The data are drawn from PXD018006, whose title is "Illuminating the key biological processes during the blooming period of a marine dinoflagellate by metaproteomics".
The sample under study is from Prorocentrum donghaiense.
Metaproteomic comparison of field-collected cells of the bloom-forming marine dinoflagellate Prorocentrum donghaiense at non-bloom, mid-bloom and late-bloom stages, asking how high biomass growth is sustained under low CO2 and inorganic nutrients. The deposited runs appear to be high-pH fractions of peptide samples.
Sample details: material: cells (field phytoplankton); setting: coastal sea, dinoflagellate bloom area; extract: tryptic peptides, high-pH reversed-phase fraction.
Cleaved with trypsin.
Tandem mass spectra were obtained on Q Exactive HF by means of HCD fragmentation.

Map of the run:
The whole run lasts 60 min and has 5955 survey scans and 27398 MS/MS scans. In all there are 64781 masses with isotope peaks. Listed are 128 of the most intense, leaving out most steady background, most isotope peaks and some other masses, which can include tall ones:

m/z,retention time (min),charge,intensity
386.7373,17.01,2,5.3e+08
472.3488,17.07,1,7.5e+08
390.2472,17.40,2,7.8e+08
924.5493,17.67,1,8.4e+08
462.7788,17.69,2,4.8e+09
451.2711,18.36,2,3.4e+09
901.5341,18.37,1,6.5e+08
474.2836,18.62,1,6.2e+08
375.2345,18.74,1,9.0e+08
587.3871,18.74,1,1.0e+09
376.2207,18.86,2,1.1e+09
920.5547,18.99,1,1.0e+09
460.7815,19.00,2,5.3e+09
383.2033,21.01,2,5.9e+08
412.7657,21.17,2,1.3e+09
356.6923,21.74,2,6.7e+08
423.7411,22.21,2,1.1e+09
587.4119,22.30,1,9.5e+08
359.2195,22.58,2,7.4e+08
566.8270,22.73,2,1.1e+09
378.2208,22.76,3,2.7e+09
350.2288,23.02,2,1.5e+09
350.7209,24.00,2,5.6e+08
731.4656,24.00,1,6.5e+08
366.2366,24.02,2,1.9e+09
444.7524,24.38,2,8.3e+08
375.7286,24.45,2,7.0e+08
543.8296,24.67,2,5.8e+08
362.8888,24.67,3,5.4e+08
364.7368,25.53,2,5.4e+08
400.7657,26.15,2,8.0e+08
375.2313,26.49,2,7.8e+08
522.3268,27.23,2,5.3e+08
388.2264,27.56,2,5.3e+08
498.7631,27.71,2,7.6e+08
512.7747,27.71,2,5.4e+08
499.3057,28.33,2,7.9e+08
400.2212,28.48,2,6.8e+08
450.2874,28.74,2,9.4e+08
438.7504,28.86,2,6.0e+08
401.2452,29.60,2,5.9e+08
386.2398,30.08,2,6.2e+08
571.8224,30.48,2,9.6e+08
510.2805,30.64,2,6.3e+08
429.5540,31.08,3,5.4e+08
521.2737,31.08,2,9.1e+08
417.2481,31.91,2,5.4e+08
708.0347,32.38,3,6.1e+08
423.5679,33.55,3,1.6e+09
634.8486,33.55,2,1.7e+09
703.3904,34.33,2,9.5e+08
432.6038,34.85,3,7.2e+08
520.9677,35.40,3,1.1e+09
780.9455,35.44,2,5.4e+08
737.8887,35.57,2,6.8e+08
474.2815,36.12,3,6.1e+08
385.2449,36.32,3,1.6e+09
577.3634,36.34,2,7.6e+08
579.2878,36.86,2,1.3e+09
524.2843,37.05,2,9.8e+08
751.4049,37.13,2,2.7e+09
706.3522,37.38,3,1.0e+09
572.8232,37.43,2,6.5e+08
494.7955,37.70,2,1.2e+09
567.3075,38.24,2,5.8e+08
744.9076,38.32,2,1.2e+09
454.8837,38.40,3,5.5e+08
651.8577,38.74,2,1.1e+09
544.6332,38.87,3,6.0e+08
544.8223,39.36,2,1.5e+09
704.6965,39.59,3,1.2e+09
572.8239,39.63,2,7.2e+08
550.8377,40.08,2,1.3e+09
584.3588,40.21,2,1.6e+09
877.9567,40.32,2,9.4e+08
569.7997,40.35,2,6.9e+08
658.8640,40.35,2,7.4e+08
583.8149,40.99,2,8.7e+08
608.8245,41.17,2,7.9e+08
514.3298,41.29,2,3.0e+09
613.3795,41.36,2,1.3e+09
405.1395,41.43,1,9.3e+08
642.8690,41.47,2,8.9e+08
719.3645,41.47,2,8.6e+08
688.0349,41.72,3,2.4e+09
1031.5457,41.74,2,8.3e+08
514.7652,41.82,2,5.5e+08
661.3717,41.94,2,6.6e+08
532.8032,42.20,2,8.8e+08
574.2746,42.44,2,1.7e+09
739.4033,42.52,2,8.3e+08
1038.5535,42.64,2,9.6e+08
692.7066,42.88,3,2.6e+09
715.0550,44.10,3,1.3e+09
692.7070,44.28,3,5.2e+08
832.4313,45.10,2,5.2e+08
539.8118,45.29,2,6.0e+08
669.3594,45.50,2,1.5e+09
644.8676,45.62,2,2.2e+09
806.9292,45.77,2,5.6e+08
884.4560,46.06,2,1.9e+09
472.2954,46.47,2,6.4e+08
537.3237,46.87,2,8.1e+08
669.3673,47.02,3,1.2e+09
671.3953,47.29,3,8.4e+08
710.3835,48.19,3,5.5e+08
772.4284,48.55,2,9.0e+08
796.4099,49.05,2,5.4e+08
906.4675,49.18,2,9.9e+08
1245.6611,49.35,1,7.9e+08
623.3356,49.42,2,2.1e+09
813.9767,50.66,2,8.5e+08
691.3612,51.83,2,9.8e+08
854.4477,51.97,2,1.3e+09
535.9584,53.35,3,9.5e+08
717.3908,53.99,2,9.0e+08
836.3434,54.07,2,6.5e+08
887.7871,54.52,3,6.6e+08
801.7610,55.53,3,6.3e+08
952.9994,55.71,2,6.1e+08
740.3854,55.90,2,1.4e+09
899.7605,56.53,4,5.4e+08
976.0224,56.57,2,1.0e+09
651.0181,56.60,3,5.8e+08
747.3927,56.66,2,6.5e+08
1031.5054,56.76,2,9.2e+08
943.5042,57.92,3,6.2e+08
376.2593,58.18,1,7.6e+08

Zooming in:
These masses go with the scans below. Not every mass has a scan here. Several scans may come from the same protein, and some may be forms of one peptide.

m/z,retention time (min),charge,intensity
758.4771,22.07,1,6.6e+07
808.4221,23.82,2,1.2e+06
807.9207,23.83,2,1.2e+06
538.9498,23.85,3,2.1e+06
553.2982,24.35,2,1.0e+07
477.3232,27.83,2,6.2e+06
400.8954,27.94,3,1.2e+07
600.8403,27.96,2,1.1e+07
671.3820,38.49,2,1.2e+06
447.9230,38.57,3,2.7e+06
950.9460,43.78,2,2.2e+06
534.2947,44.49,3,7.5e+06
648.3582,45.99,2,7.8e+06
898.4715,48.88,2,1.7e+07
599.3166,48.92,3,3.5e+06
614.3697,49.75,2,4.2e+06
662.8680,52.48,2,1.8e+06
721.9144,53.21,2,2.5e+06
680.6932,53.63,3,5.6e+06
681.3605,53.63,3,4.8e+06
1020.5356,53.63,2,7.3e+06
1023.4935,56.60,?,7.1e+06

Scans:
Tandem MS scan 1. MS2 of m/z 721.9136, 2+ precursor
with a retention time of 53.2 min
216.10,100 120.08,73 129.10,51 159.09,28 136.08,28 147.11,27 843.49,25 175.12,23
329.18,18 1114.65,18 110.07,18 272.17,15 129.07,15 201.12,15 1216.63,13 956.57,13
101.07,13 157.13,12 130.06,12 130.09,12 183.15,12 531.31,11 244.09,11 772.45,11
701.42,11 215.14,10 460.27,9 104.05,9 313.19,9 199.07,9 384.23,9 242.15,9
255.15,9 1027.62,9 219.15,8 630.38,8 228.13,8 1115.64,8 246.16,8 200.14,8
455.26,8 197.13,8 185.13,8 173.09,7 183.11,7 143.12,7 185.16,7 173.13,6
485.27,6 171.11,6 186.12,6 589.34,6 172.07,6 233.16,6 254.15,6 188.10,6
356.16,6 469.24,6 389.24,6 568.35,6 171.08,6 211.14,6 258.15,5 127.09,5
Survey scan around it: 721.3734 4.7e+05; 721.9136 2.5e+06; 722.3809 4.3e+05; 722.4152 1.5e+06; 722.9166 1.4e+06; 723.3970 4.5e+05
Labelled peaks:
mz,ion
216.10,b2
129.10,y1-H2O
147.11,y1
843.49,y9
329.18,b3
1114.65,y12
956.57,y10
130.09,y1-NH3
531.31,y5
772.45,y8
701.42,y7
460.27,y4
313.19,AAAV internal
199.07,b2-NH3
242.15,AAV internal
1027.62,y11
630.38,y6
188.10,a2
469.24,b5-H2O
389.24,y3
258.15,y2-H2O
Interpretation: TNISAIAAAVAAIEK - very high

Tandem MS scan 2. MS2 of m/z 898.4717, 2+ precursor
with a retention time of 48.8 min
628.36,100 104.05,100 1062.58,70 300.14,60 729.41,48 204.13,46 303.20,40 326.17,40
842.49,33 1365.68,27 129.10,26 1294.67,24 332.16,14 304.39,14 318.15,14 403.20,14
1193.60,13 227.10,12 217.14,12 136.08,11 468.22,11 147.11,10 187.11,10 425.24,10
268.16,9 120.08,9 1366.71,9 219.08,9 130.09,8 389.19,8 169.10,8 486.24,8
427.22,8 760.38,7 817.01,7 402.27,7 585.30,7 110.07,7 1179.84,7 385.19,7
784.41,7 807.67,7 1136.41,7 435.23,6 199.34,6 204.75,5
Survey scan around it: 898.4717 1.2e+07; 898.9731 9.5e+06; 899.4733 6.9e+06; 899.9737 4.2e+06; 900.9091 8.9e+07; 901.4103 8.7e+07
Labelled peaks:
mz,ion
628.36,y6
104.05,Imm-M
1062.58,y10
300.14,b3-H2O
729.41,y7
204.13,y2
303.20,y3
326.17,PEV internal
842.49,y8
129.10,y1-H2O
1294.67,y12
332.16,SML internal
318.15,b3
403.20,SMLA internal
227.10,PE internal
136.08,Imm-Y
147.11,y1
187.11,b2
425.24,PEVV internal
219.08,SM internal
130.09,y1-NH3
169.10,b2-H2O
427.22,TPEV internal
402.27,y4
585.30,b6-H2O
Interpretation: VSMLATMGYITPEVVGK - very high

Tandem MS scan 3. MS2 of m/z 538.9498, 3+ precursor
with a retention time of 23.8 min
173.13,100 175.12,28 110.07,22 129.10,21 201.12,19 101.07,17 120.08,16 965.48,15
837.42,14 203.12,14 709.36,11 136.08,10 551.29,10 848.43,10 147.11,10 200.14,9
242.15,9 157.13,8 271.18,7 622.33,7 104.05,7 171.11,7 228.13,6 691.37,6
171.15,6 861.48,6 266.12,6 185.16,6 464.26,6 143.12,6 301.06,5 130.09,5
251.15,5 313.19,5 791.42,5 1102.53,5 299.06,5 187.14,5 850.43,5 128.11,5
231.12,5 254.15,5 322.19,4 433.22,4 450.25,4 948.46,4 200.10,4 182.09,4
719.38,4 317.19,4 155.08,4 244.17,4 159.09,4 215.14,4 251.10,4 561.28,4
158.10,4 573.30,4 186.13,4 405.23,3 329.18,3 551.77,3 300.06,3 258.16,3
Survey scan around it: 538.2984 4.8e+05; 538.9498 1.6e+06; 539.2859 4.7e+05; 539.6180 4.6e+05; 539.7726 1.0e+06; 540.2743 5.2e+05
Labelled peaks:
mz,ion
173.13,a2
175.12,y1
110.07,Imm-H
201.12,b2
101.07,Imm-Q
120.08,Imm-F
965.48,y9
837.42,y8
709.36,y7
551.29,y5
242.15,LQ internal
622.33,y6
266.12,HQ internal
464.26,y4
251.15,IH internal
313.19,LQA internal
1102.53,y10
322.19,AIH internal
450.25,QAIH internal
948.46,y9-NH3
200.10,QA internal
317.19,y3
329.18,b3
551.77,y10(2+)
Interpretation: SLQAIHQQSASFAAR - very high

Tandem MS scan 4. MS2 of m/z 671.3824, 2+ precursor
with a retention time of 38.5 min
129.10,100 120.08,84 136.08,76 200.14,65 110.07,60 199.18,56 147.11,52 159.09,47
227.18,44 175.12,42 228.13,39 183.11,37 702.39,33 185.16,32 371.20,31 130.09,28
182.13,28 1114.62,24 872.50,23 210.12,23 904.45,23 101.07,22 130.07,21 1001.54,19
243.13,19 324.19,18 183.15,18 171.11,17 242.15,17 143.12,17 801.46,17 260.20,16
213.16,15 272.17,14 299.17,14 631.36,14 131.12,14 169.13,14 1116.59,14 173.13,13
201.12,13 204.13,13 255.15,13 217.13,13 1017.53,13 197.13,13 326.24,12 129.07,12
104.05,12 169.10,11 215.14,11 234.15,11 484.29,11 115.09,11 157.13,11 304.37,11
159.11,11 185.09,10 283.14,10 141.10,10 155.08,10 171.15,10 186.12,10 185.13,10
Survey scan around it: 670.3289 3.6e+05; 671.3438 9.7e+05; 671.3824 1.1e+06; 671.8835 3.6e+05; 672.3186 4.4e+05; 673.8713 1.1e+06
Labelled peaks:
mz,ion
129.10,y1-H2O
120.08,Imm-F
200.14,a2
110.07,Imm-H
147.11,y1
228.13,b2
702.39,y6
371.20,y3
130.09,y1-NH3
1114.62,y10
872.50,y8
210.12,b2-H2O
101.07,a1
1001.54,y9
324.19,b3-NH3
242.15,AVA internal
801.46,y7
631.36,y5
234.15,y2
484.29,y4
Interpretation: QVLEAVAFLHSK - very high

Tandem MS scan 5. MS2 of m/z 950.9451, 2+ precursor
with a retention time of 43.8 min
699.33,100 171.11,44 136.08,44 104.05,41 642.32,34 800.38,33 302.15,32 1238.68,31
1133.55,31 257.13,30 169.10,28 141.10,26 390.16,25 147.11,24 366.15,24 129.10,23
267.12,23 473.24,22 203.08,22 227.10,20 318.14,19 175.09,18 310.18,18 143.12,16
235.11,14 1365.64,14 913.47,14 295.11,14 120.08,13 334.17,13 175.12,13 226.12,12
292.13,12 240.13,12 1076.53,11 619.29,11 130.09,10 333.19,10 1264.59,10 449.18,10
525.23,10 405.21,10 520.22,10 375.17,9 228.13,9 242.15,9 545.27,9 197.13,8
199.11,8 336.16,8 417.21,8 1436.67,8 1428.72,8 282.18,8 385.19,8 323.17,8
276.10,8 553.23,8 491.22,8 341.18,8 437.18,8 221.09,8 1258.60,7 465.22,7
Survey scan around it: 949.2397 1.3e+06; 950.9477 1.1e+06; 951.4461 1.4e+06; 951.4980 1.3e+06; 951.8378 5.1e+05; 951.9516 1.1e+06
Labelled peaks:
mz,ion
699.33,y5
171.11,b2
136.08,Imm-Y
104.05,Imm-M
800.38,y6
302.15,b3
1133.55,y9
390.16,P[Oxidation]EF internal
147.11,y1
366.15,AMY internal
129.10,y1-H2O
267.12,MY-CO internal
203.08,AM internal
318.14,YAT-H2O internal
175.09,AM-CO internal
310.18,y2
143.12,a2
235.11,YA internal
1365.64,y11
913.47,y7
295.11,MY internal
120.08,Imm-F
334.17,GYI internal
1076.53,y8
619.29,b6-H2O
130.09,y1-NH3
1264.59,y10
336.16,YAT internal
1436.67,y12
553.23,P[Oxidation]EFY internal
437.18,AMYA internal
221.09,GY internal
465.22,b4
Interpretation: VAMYATMGYITP[Oxidation]EFYK - low

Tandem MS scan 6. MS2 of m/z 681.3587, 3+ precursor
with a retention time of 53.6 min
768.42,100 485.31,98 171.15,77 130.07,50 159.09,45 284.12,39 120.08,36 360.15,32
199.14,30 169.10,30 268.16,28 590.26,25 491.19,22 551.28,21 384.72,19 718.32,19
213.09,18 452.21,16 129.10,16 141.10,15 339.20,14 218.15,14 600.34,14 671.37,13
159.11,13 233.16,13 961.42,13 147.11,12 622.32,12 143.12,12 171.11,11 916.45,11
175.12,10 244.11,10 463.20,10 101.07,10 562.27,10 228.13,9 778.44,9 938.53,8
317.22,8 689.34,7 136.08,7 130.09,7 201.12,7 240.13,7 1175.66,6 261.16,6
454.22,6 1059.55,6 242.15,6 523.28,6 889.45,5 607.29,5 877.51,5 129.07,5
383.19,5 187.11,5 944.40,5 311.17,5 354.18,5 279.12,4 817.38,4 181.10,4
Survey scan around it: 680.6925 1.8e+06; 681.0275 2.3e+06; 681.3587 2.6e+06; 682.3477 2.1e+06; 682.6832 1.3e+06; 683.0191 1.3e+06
Labelled peaks:
mz,ion
768.42,y8
485.31,y5
171.15,a2
159.09,Imm-W
284.12,PAD internal
120.08,Imm-F
360.15,PDF internal
199.14,b2
169.10,PA internal
268.16,GIP internal
590.26,PDFMV internal
491.19,PDFM internal
551.28,PADPAV internal
384.72,y8(2+)
718.32,PDFMVQ internal
213.09,PD internal
452.21,PADPA internal
129.10,y1-H2O
141.10,PA-CO internal
339.20,GIPA internal
218.15,y2
600.34,y6
671.37,y7
159.11,y3(2+)
147.11,y1
143.12,GI-CO internal
171.11,GI internal
244.11,WG internal
101.07,Imm-Q
228.13,VQ internal
938.53,y10
317.22,y3
130.09,y1-NH3
201.12,y2-NH3
242.15,AVA internal
383.19,DPAV internal
279.12,FM internal
Interpretation: VVPDFMVQWGIPADPAVAK via the M+2 peak - high

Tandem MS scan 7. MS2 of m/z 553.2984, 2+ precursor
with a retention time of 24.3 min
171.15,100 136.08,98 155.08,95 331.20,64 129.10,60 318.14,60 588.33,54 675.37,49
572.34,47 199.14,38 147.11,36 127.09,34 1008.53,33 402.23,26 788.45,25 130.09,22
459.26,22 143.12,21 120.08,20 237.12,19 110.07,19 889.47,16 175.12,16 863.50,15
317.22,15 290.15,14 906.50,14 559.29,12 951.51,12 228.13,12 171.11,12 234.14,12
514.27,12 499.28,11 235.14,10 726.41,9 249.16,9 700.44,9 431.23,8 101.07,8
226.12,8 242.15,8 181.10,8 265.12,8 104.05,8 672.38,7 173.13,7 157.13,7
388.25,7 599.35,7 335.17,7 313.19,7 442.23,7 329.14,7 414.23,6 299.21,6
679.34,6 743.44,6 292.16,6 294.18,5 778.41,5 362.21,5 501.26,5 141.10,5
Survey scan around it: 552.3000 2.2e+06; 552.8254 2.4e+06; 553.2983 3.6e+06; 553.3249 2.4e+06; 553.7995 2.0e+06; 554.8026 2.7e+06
Labelled peaks:
mz,ion
136.08,Imm-Y
155.08,b2
129.10,y1-H2O
318.14,b3
588.33,y6
675.37,y7
147.11,y1
127.09,a2
1008.53,y10
788.45,y8
130.09,y1-NH3
143.12,GL-CO internal
317.22,y3
290.15,a3
951.51,y9
171.11,GL internal
442.23,PSSGL internal
329.14,PSSG internal
299.21,y3-H2O
Interpretation: PGYLSPSSGLK - very high

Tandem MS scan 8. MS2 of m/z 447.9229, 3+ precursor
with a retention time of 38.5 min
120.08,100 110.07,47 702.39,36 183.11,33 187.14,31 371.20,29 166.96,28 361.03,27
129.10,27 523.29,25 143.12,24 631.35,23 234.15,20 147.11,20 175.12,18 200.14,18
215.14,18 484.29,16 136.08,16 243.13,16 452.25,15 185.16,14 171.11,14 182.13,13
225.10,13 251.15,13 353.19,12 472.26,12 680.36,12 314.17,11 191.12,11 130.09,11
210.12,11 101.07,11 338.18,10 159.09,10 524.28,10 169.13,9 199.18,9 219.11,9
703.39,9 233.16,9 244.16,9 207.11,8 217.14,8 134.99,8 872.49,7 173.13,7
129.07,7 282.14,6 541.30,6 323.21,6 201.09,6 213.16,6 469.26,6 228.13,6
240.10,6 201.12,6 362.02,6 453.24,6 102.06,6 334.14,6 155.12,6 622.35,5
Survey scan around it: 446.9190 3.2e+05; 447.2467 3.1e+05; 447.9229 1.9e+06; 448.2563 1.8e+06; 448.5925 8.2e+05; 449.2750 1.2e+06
Same neutral mass as scan 4, at another charge and at about the same time. Shared peaks include scan 4's b2, y1, y2, y3, y4, y5, y6 and y8.
Labelled peaks:
mz,ion
120.08,Imm-F
110.07,Imm-H
702.39,y6
371.20,y3
129.10,y1-H2O
523.29,b5-H2O
143.12,AV-CO internal
631.35,y5
234.15,y2
147.11,y1
200.14,a2
215.14,LE-CO internal
484.29,y4
243.13,LE internal
452.25,b4-H2O
185.16,VL-CO internal
171.11,AV internal
225.10,HS internal
251.15,LH internal
353.19,y3-H2O
314.17,LEA internal
191.12,AF-CO internal
130.09,y1-NH3
210.12,b2-H2O
101.07,a1
338.18,LHS internal
219.11,AF internal
872.49,y8
541.30,b5
323.21,b3-H2O
201.09,EA internal
213.16,VL internal
469.26,AFLH internal
228.13,b2
102.06,Imm-E
622.35,b6-H2O
Interpretation: QVLEAVAFLHSK - very high

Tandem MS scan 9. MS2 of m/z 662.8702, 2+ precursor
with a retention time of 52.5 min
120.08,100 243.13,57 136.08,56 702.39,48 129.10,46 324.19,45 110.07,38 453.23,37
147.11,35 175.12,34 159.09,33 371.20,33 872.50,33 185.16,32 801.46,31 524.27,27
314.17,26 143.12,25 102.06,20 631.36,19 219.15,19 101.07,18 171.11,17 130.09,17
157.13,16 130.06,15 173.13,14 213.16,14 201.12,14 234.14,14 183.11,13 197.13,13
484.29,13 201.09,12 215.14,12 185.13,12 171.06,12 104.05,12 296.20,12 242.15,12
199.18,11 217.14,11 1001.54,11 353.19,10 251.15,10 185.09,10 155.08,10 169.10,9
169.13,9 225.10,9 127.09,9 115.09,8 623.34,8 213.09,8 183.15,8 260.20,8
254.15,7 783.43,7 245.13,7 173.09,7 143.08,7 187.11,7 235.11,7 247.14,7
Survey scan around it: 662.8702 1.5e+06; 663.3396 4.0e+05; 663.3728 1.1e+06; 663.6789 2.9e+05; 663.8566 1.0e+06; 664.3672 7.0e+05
Relative to scan 8, the neutral mass is about 17.02 Da lighter. Shared peaks include that scan's y1, y2, y3, y4, y5, y6 and y8. Shifted by that mass: scan 8's b5 to 524.27.
Labelled peaks:
mz,ion
120.08,Imm-F
243.13,LE internal
702.39,y6
129.10,y1-H2O
324.19,b3
110.07,Imm-H
453.23,b4
147.11,y1
371.20,y3
872.50,y8
185.16,VL-CO internal
801.46,y7
524.27,b5
314.17,LEA internal
143.12,AV-CO internal
102.06,Imm-E
631.36,y5
101.07,Imm-Q
171.11,AV internal
130.09,y1-NH3
213.16,VL internal
234.14,y2
183.11,a2
484.29,y4
201.09,EA internal
215.14,LE-CO internal
296.20,a3
242.15,AVA internal
1001.54,y9
353.19,y3-H2O
251.15,LH internal
225.10,HS internal
623.34,b6
173.09,EA-CO internal
Interpretation: [Gln->pyro-Glu]-QVLEAVAFLHSK - high

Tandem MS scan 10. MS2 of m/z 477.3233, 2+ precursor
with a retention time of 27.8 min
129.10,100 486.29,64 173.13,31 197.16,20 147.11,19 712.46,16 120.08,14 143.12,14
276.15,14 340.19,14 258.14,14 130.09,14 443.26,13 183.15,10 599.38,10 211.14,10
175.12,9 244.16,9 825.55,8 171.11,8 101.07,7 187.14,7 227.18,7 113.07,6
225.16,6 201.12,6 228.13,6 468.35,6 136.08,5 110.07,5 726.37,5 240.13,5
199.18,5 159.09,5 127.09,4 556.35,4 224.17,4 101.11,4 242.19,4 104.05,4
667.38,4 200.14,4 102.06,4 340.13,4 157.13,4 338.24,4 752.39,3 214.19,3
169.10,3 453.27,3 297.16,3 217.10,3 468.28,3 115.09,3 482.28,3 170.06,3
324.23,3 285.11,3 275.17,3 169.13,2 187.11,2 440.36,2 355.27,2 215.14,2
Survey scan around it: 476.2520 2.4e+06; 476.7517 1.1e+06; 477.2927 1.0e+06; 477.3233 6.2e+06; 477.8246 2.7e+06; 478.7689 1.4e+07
Labelled peaks:
mz,ion
129.10,y1-H2O
486.29,y4
147.11,y1
712.46,y6
276.15,y2
340.19,PIE internal
258.14,y2-H2O
130.09,y1-NH3
599.38,y5
825.55,y7
225.16,b2-NH3
468.35,b4
224.17,b2-H2O
101.11,a1
242.19,b2
102.06,Imm-E
338.24,b3-NH3
214.19,a2
453.27,IPIE internal
468.28,y4-H2O
324.23,IIP internal
440.36,a4
355.27,b3
Interpretation: KIIIPIEK - very high

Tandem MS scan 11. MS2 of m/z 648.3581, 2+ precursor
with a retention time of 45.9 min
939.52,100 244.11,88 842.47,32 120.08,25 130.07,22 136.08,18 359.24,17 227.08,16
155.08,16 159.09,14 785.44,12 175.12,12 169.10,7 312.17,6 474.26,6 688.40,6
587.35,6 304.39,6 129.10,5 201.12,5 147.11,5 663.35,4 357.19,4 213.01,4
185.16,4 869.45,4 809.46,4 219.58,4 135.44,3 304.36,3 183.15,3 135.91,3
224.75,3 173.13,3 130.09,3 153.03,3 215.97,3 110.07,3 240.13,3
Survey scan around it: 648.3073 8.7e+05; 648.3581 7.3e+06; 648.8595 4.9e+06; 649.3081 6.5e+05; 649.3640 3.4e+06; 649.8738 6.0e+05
Labelled peaks:
mz,ion
939.52,y9
244.11,b2
842.47,y8
359.24,y3
155.08,PG internal
159.09,Imm-W
785.44,y7
175.12,y1
474.26,y4
688.40,y6
587.35,y5
357.19,b3
Interpretation: WGIPGPTLDALR - very high

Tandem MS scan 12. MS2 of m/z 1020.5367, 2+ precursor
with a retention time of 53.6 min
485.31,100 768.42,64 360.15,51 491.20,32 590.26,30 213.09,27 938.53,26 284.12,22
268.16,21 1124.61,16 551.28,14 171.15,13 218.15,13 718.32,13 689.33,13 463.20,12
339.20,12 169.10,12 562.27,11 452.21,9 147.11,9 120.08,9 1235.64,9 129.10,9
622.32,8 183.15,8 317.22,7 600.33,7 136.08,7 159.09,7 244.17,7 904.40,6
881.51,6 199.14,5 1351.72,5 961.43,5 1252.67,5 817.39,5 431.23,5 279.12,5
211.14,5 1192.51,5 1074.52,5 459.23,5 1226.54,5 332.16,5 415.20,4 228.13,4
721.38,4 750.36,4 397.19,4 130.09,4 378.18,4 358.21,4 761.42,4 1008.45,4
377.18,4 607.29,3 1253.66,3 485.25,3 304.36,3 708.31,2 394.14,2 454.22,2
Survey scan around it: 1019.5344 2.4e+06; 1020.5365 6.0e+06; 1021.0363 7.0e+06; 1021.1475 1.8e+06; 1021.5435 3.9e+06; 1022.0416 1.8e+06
Labelled peaks:
mz,ion
485.31,y5
768.42,y8
360.15,PDF internal
491.20,PDFM internal
590.26,PDFMV internal
213.09,PD internal
938.53,y10
284.12,PAD internal
268.16,GIP internal
1124.61,y11
551.28,PADPAV internal
171.15,a2
218.15,y2
718.32,PDFMVQ internal
689.33,b6
339.20,GIPA internal
169.10,PA internal
452.21,PADPA internal
147.11,y1
120.08,Imm-F
1235.64,y12-NH3
129.10,y1-H2O
183.15,IP-CO internal
317.22,y3
600.33,y6
159.09,Imm-W
881.51,y9
199.14,b2
1351.72,y13
1252.67,y12
279.12,FM internal
211.14,IP internal
459.23,VPDF internal
228.13,VQ internal
130.09,y1-NH3
378.18,FMV internal
394.14,DFM internal
Interpretation: VVPDFMVQWGIPADPAVAK - very high

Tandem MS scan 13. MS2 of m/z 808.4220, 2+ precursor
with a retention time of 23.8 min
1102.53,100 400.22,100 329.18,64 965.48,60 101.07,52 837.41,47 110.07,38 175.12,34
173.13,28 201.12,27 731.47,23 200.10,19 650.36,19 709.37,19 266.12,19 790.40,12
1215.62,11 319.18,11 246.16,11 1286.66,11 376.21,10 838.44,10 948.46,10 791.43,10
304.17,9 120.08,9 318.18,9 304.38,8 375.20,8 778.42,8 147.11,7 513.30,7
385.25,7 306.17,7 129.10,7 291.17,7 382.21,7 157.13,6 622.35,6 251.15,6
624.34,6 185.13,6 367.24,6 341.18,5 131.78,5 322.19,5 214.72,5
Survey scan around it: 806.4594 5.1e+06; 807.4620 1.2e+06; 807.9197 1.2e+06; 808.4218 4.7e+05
Labelled peaks:
mz,ion
1102.53,y10
400.22,b4
329.18,b3
965.48,y9
101.07,Imm-Q
837.41,y8
110.07,Imm-H
175.12,y1
173.13,a2
201.12,b2
200.10,QA internal
650.36,b6
709.37,y7
266.12,HQ internal
1215.62,y11
246.16,y2
1286.66,y12
948.46,y9-NH3
120.08,Imm-F
778.42,b7
513.30,b5
382.21,b4-H2O
157.13,AI-CO internal
251.15,IH internal
185.13,AI internal
322.19,AIH internal
Interpretation: SLQAIHQQSASFAAR via the M+1 peak - very high

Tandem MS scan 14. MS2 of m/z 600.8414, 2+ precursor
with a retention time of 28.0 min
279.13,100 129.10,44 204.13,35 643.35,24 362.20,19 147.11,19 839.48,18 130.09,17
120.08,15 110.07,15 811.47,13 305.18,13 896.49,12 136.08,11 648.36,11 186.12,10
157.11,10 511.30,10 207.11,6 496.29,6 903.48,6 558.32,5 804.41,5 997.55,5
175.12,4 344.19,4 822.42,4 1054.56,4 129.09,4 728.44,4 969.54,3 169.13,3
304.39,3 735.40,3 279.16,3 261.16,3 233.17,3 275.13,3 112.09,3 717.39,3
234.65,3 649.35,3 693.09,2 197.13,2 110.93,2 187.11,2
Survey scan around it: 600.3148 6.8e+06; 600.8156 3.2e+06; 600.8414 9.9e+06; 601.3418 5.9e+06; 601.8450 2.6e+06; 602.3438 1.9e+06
Labelled peaks:
mz,ion
129.10,y1-H2O
204.13,y2
643.35,b5
362.20,y4
147.11,y1
839.48,b7
130.09,y1-NH3
120.08,Imm-F
811.47,a7
305.18,y3
896.49,b8
186.12,y2-H2O
496.29,b4
558.32,y6
997.55,b9
344.19,y4-H2O
1054.56,b10
187.11,y2-NH3
Interpretation: RPLEFPVGTGK - very high

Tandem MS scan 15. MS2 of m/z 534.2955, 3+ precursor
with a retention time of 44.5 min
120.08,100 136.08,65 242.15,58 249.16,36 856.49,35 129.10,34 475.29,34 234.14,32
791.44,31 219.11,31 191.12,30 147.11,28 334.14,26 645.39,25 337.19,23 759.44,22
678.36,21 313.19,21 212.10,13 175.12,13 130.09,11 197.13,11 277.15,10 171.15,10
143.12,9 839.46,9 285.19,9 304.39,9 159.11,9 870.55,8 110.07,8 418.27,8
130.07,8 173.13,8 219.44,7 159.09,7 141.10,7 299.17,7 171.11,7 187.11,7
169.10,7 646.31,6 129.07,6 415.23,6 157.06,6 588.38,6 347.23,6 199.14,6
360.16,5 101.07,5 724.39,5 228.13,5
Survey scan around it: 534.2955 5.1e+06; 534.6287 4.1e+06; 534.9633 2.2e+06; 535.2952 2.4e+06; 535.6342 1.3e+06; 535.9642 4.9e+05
Labelled peaks:
mz,ion
120.08,Imm-F
242.15,LGA internal
856.49,y9
129.10,y1-H2O
475.29,y5
234.14,y2
147.11,y1
645.39,y7
759.44,y8
130.09,y1-NH3
143.12,a2
839.46,y9-NH3
418.27,y4
299.17,b3
171.11,b2
588.38,y6
347.23,y3
101.07,Imm-Q
228.13,GLG internal
Interpretation: GIQFAEVPNGLGALSK - very high

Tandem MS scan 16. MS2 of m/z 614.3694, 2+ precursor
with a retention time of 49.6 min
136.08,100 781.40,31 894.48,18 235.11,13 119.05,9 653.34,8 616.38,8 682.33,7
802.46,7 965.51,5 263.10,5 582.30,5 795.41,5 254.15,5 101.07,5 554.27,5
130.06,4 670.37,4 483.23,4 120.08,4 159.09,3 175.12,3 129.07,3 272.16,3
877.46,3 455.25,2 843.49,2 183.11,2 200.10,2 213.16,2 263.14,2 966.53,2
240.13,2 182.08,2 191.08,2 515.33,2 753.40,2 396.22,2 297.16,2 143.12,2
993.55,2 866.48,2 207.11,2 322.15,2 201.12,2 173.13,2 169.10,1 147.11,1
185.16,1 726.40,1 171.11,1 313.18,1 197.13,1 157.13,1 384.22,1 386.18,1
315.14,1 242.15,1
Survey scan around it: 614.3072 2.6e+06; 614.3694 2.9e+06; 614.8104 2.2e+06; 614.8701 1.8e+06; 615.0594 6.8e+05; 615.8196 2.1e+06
Labelled peaks:
mz,ion
254.15,b3-H2O
272.16,b3
843.49,y9
183.11,b2-H2O
201.12,b2
173.13,a2
147.11,y1
Interpretation: ISAIAAAVAAIEK - very low

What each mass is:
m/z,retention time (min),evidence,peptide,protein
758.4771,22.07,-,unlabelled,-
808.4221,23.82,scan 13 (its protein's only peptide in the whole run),SLQAIHQQSASFAAR via the M+1 peak,Dynactin subunit 2 (A0ABN9URB1) (rests on one peptide)
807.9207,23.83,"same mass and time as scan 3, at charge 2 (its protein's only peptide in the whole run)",SLQAIHQQSASFAAR,Dynactin subunit 2 (A0ABN9URB1) (rests on one peptide)
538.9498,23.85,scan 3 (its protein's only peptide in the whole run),SLQAIHQQSASFAAR,Dynactin subunit 2 (A0ABN9URB1) (rests on one peptide)
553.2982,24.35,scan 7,PGYLSPSSGLK,Uncharacterized protein (A0ABN9RH50)
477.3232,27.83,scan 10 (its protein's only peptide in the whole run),KIIIPIEK,Branchpoint-bridging protein (A0ABN9W5B5) (rests on one peptide)
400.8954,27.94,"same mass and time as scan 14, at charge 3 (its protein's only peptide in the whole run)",RPLEFPVGTGK,peptidylprolyl isomerase (A0ABN9WFJ5) (rests on one peptide)
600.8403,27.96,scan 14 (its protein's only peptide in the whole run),RPLEFPVGTGK,peptidylprolyl isomerase (A0ABN9WFJ5) (rests on one peptide)
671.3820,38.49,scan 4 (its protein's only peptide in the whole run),QVLEAVAFLHSK,Calmodulin (A0ABN9T0D6) (rests on one peptide)
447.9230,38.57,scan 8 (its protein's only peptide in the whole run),QVLEAVAFLHSK,Calmodulin (A0ABN9T0D6) (rests on one peptide)
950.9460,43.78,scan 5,VAMYATMGYITP[Oxidation]EFYK (only a guess),"Uncharacterized protein (A0ABN9RH50), if the peptide is right"
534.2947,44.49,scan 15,GIQFAEVPNGLGALSK,Uncharacterized protein (A0ABN9RH50)
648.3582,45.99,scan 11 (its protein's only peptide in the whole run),WGIPGPTLDALR,Uncharacterized protein (A0ABN9VIR8) (rests on one peptide)
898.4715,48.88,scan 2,VSMLATMGYITPEVVGK,Uncharacterized protein (A0ABN9RH50)
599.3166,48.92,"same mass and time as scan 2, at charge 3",VSMLATMGYITPEVVGK,Uncharacterized protein (A0ABN9RH50)
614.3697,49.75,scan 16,ISAIAAAVAAIEK (only a guess),"Uncharacterized protein (A0ABN9U9C6), if the peptide is right"
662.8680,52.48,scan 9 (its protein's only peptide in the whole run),[Gln->pyro-Glu]-QVLEAVAFLHSK,Calmodulin (A0ABN9T0D6) (rests on one peptide)
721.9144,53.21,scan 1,TNISAIAAAVAAIEK,Uncharacterized protein (A0ABN9U9C6)
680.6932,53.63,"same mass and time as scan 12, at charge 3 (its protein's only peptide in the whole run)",VVPDFMVQWGIPADPAVAK,Peptidyl-prolyl cis-trans isomerase (A0ABN9PDW6) (rests on one peptide)
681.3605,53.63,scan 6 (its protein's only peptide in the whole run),VVPDFMVQWGIPADPAVAK via the M+2 peak,Peptidyl-prolyl cis-trans isomerase (A0ABN9PDW6) (rests on one peptide)
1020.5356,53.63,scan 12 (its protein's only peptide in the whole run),VVPDFMVQWGIPADPAVAK,Peptidyl-prolyl cis-trans isomerase (A0ABN9PDW6) (rests on one peptide)
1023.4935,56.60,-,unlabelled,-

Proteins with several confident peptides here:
- Scans 2, 7 and 15: 3 peptides of Uncharacterized protein (PCOR1329_LOCUS20002, A0ABN9RH50, Prorocentrum cordatum). These scans cover residues 155-165, 663-679 and 2094-2109 of its 2208 residues. Scan 5 may belong here too.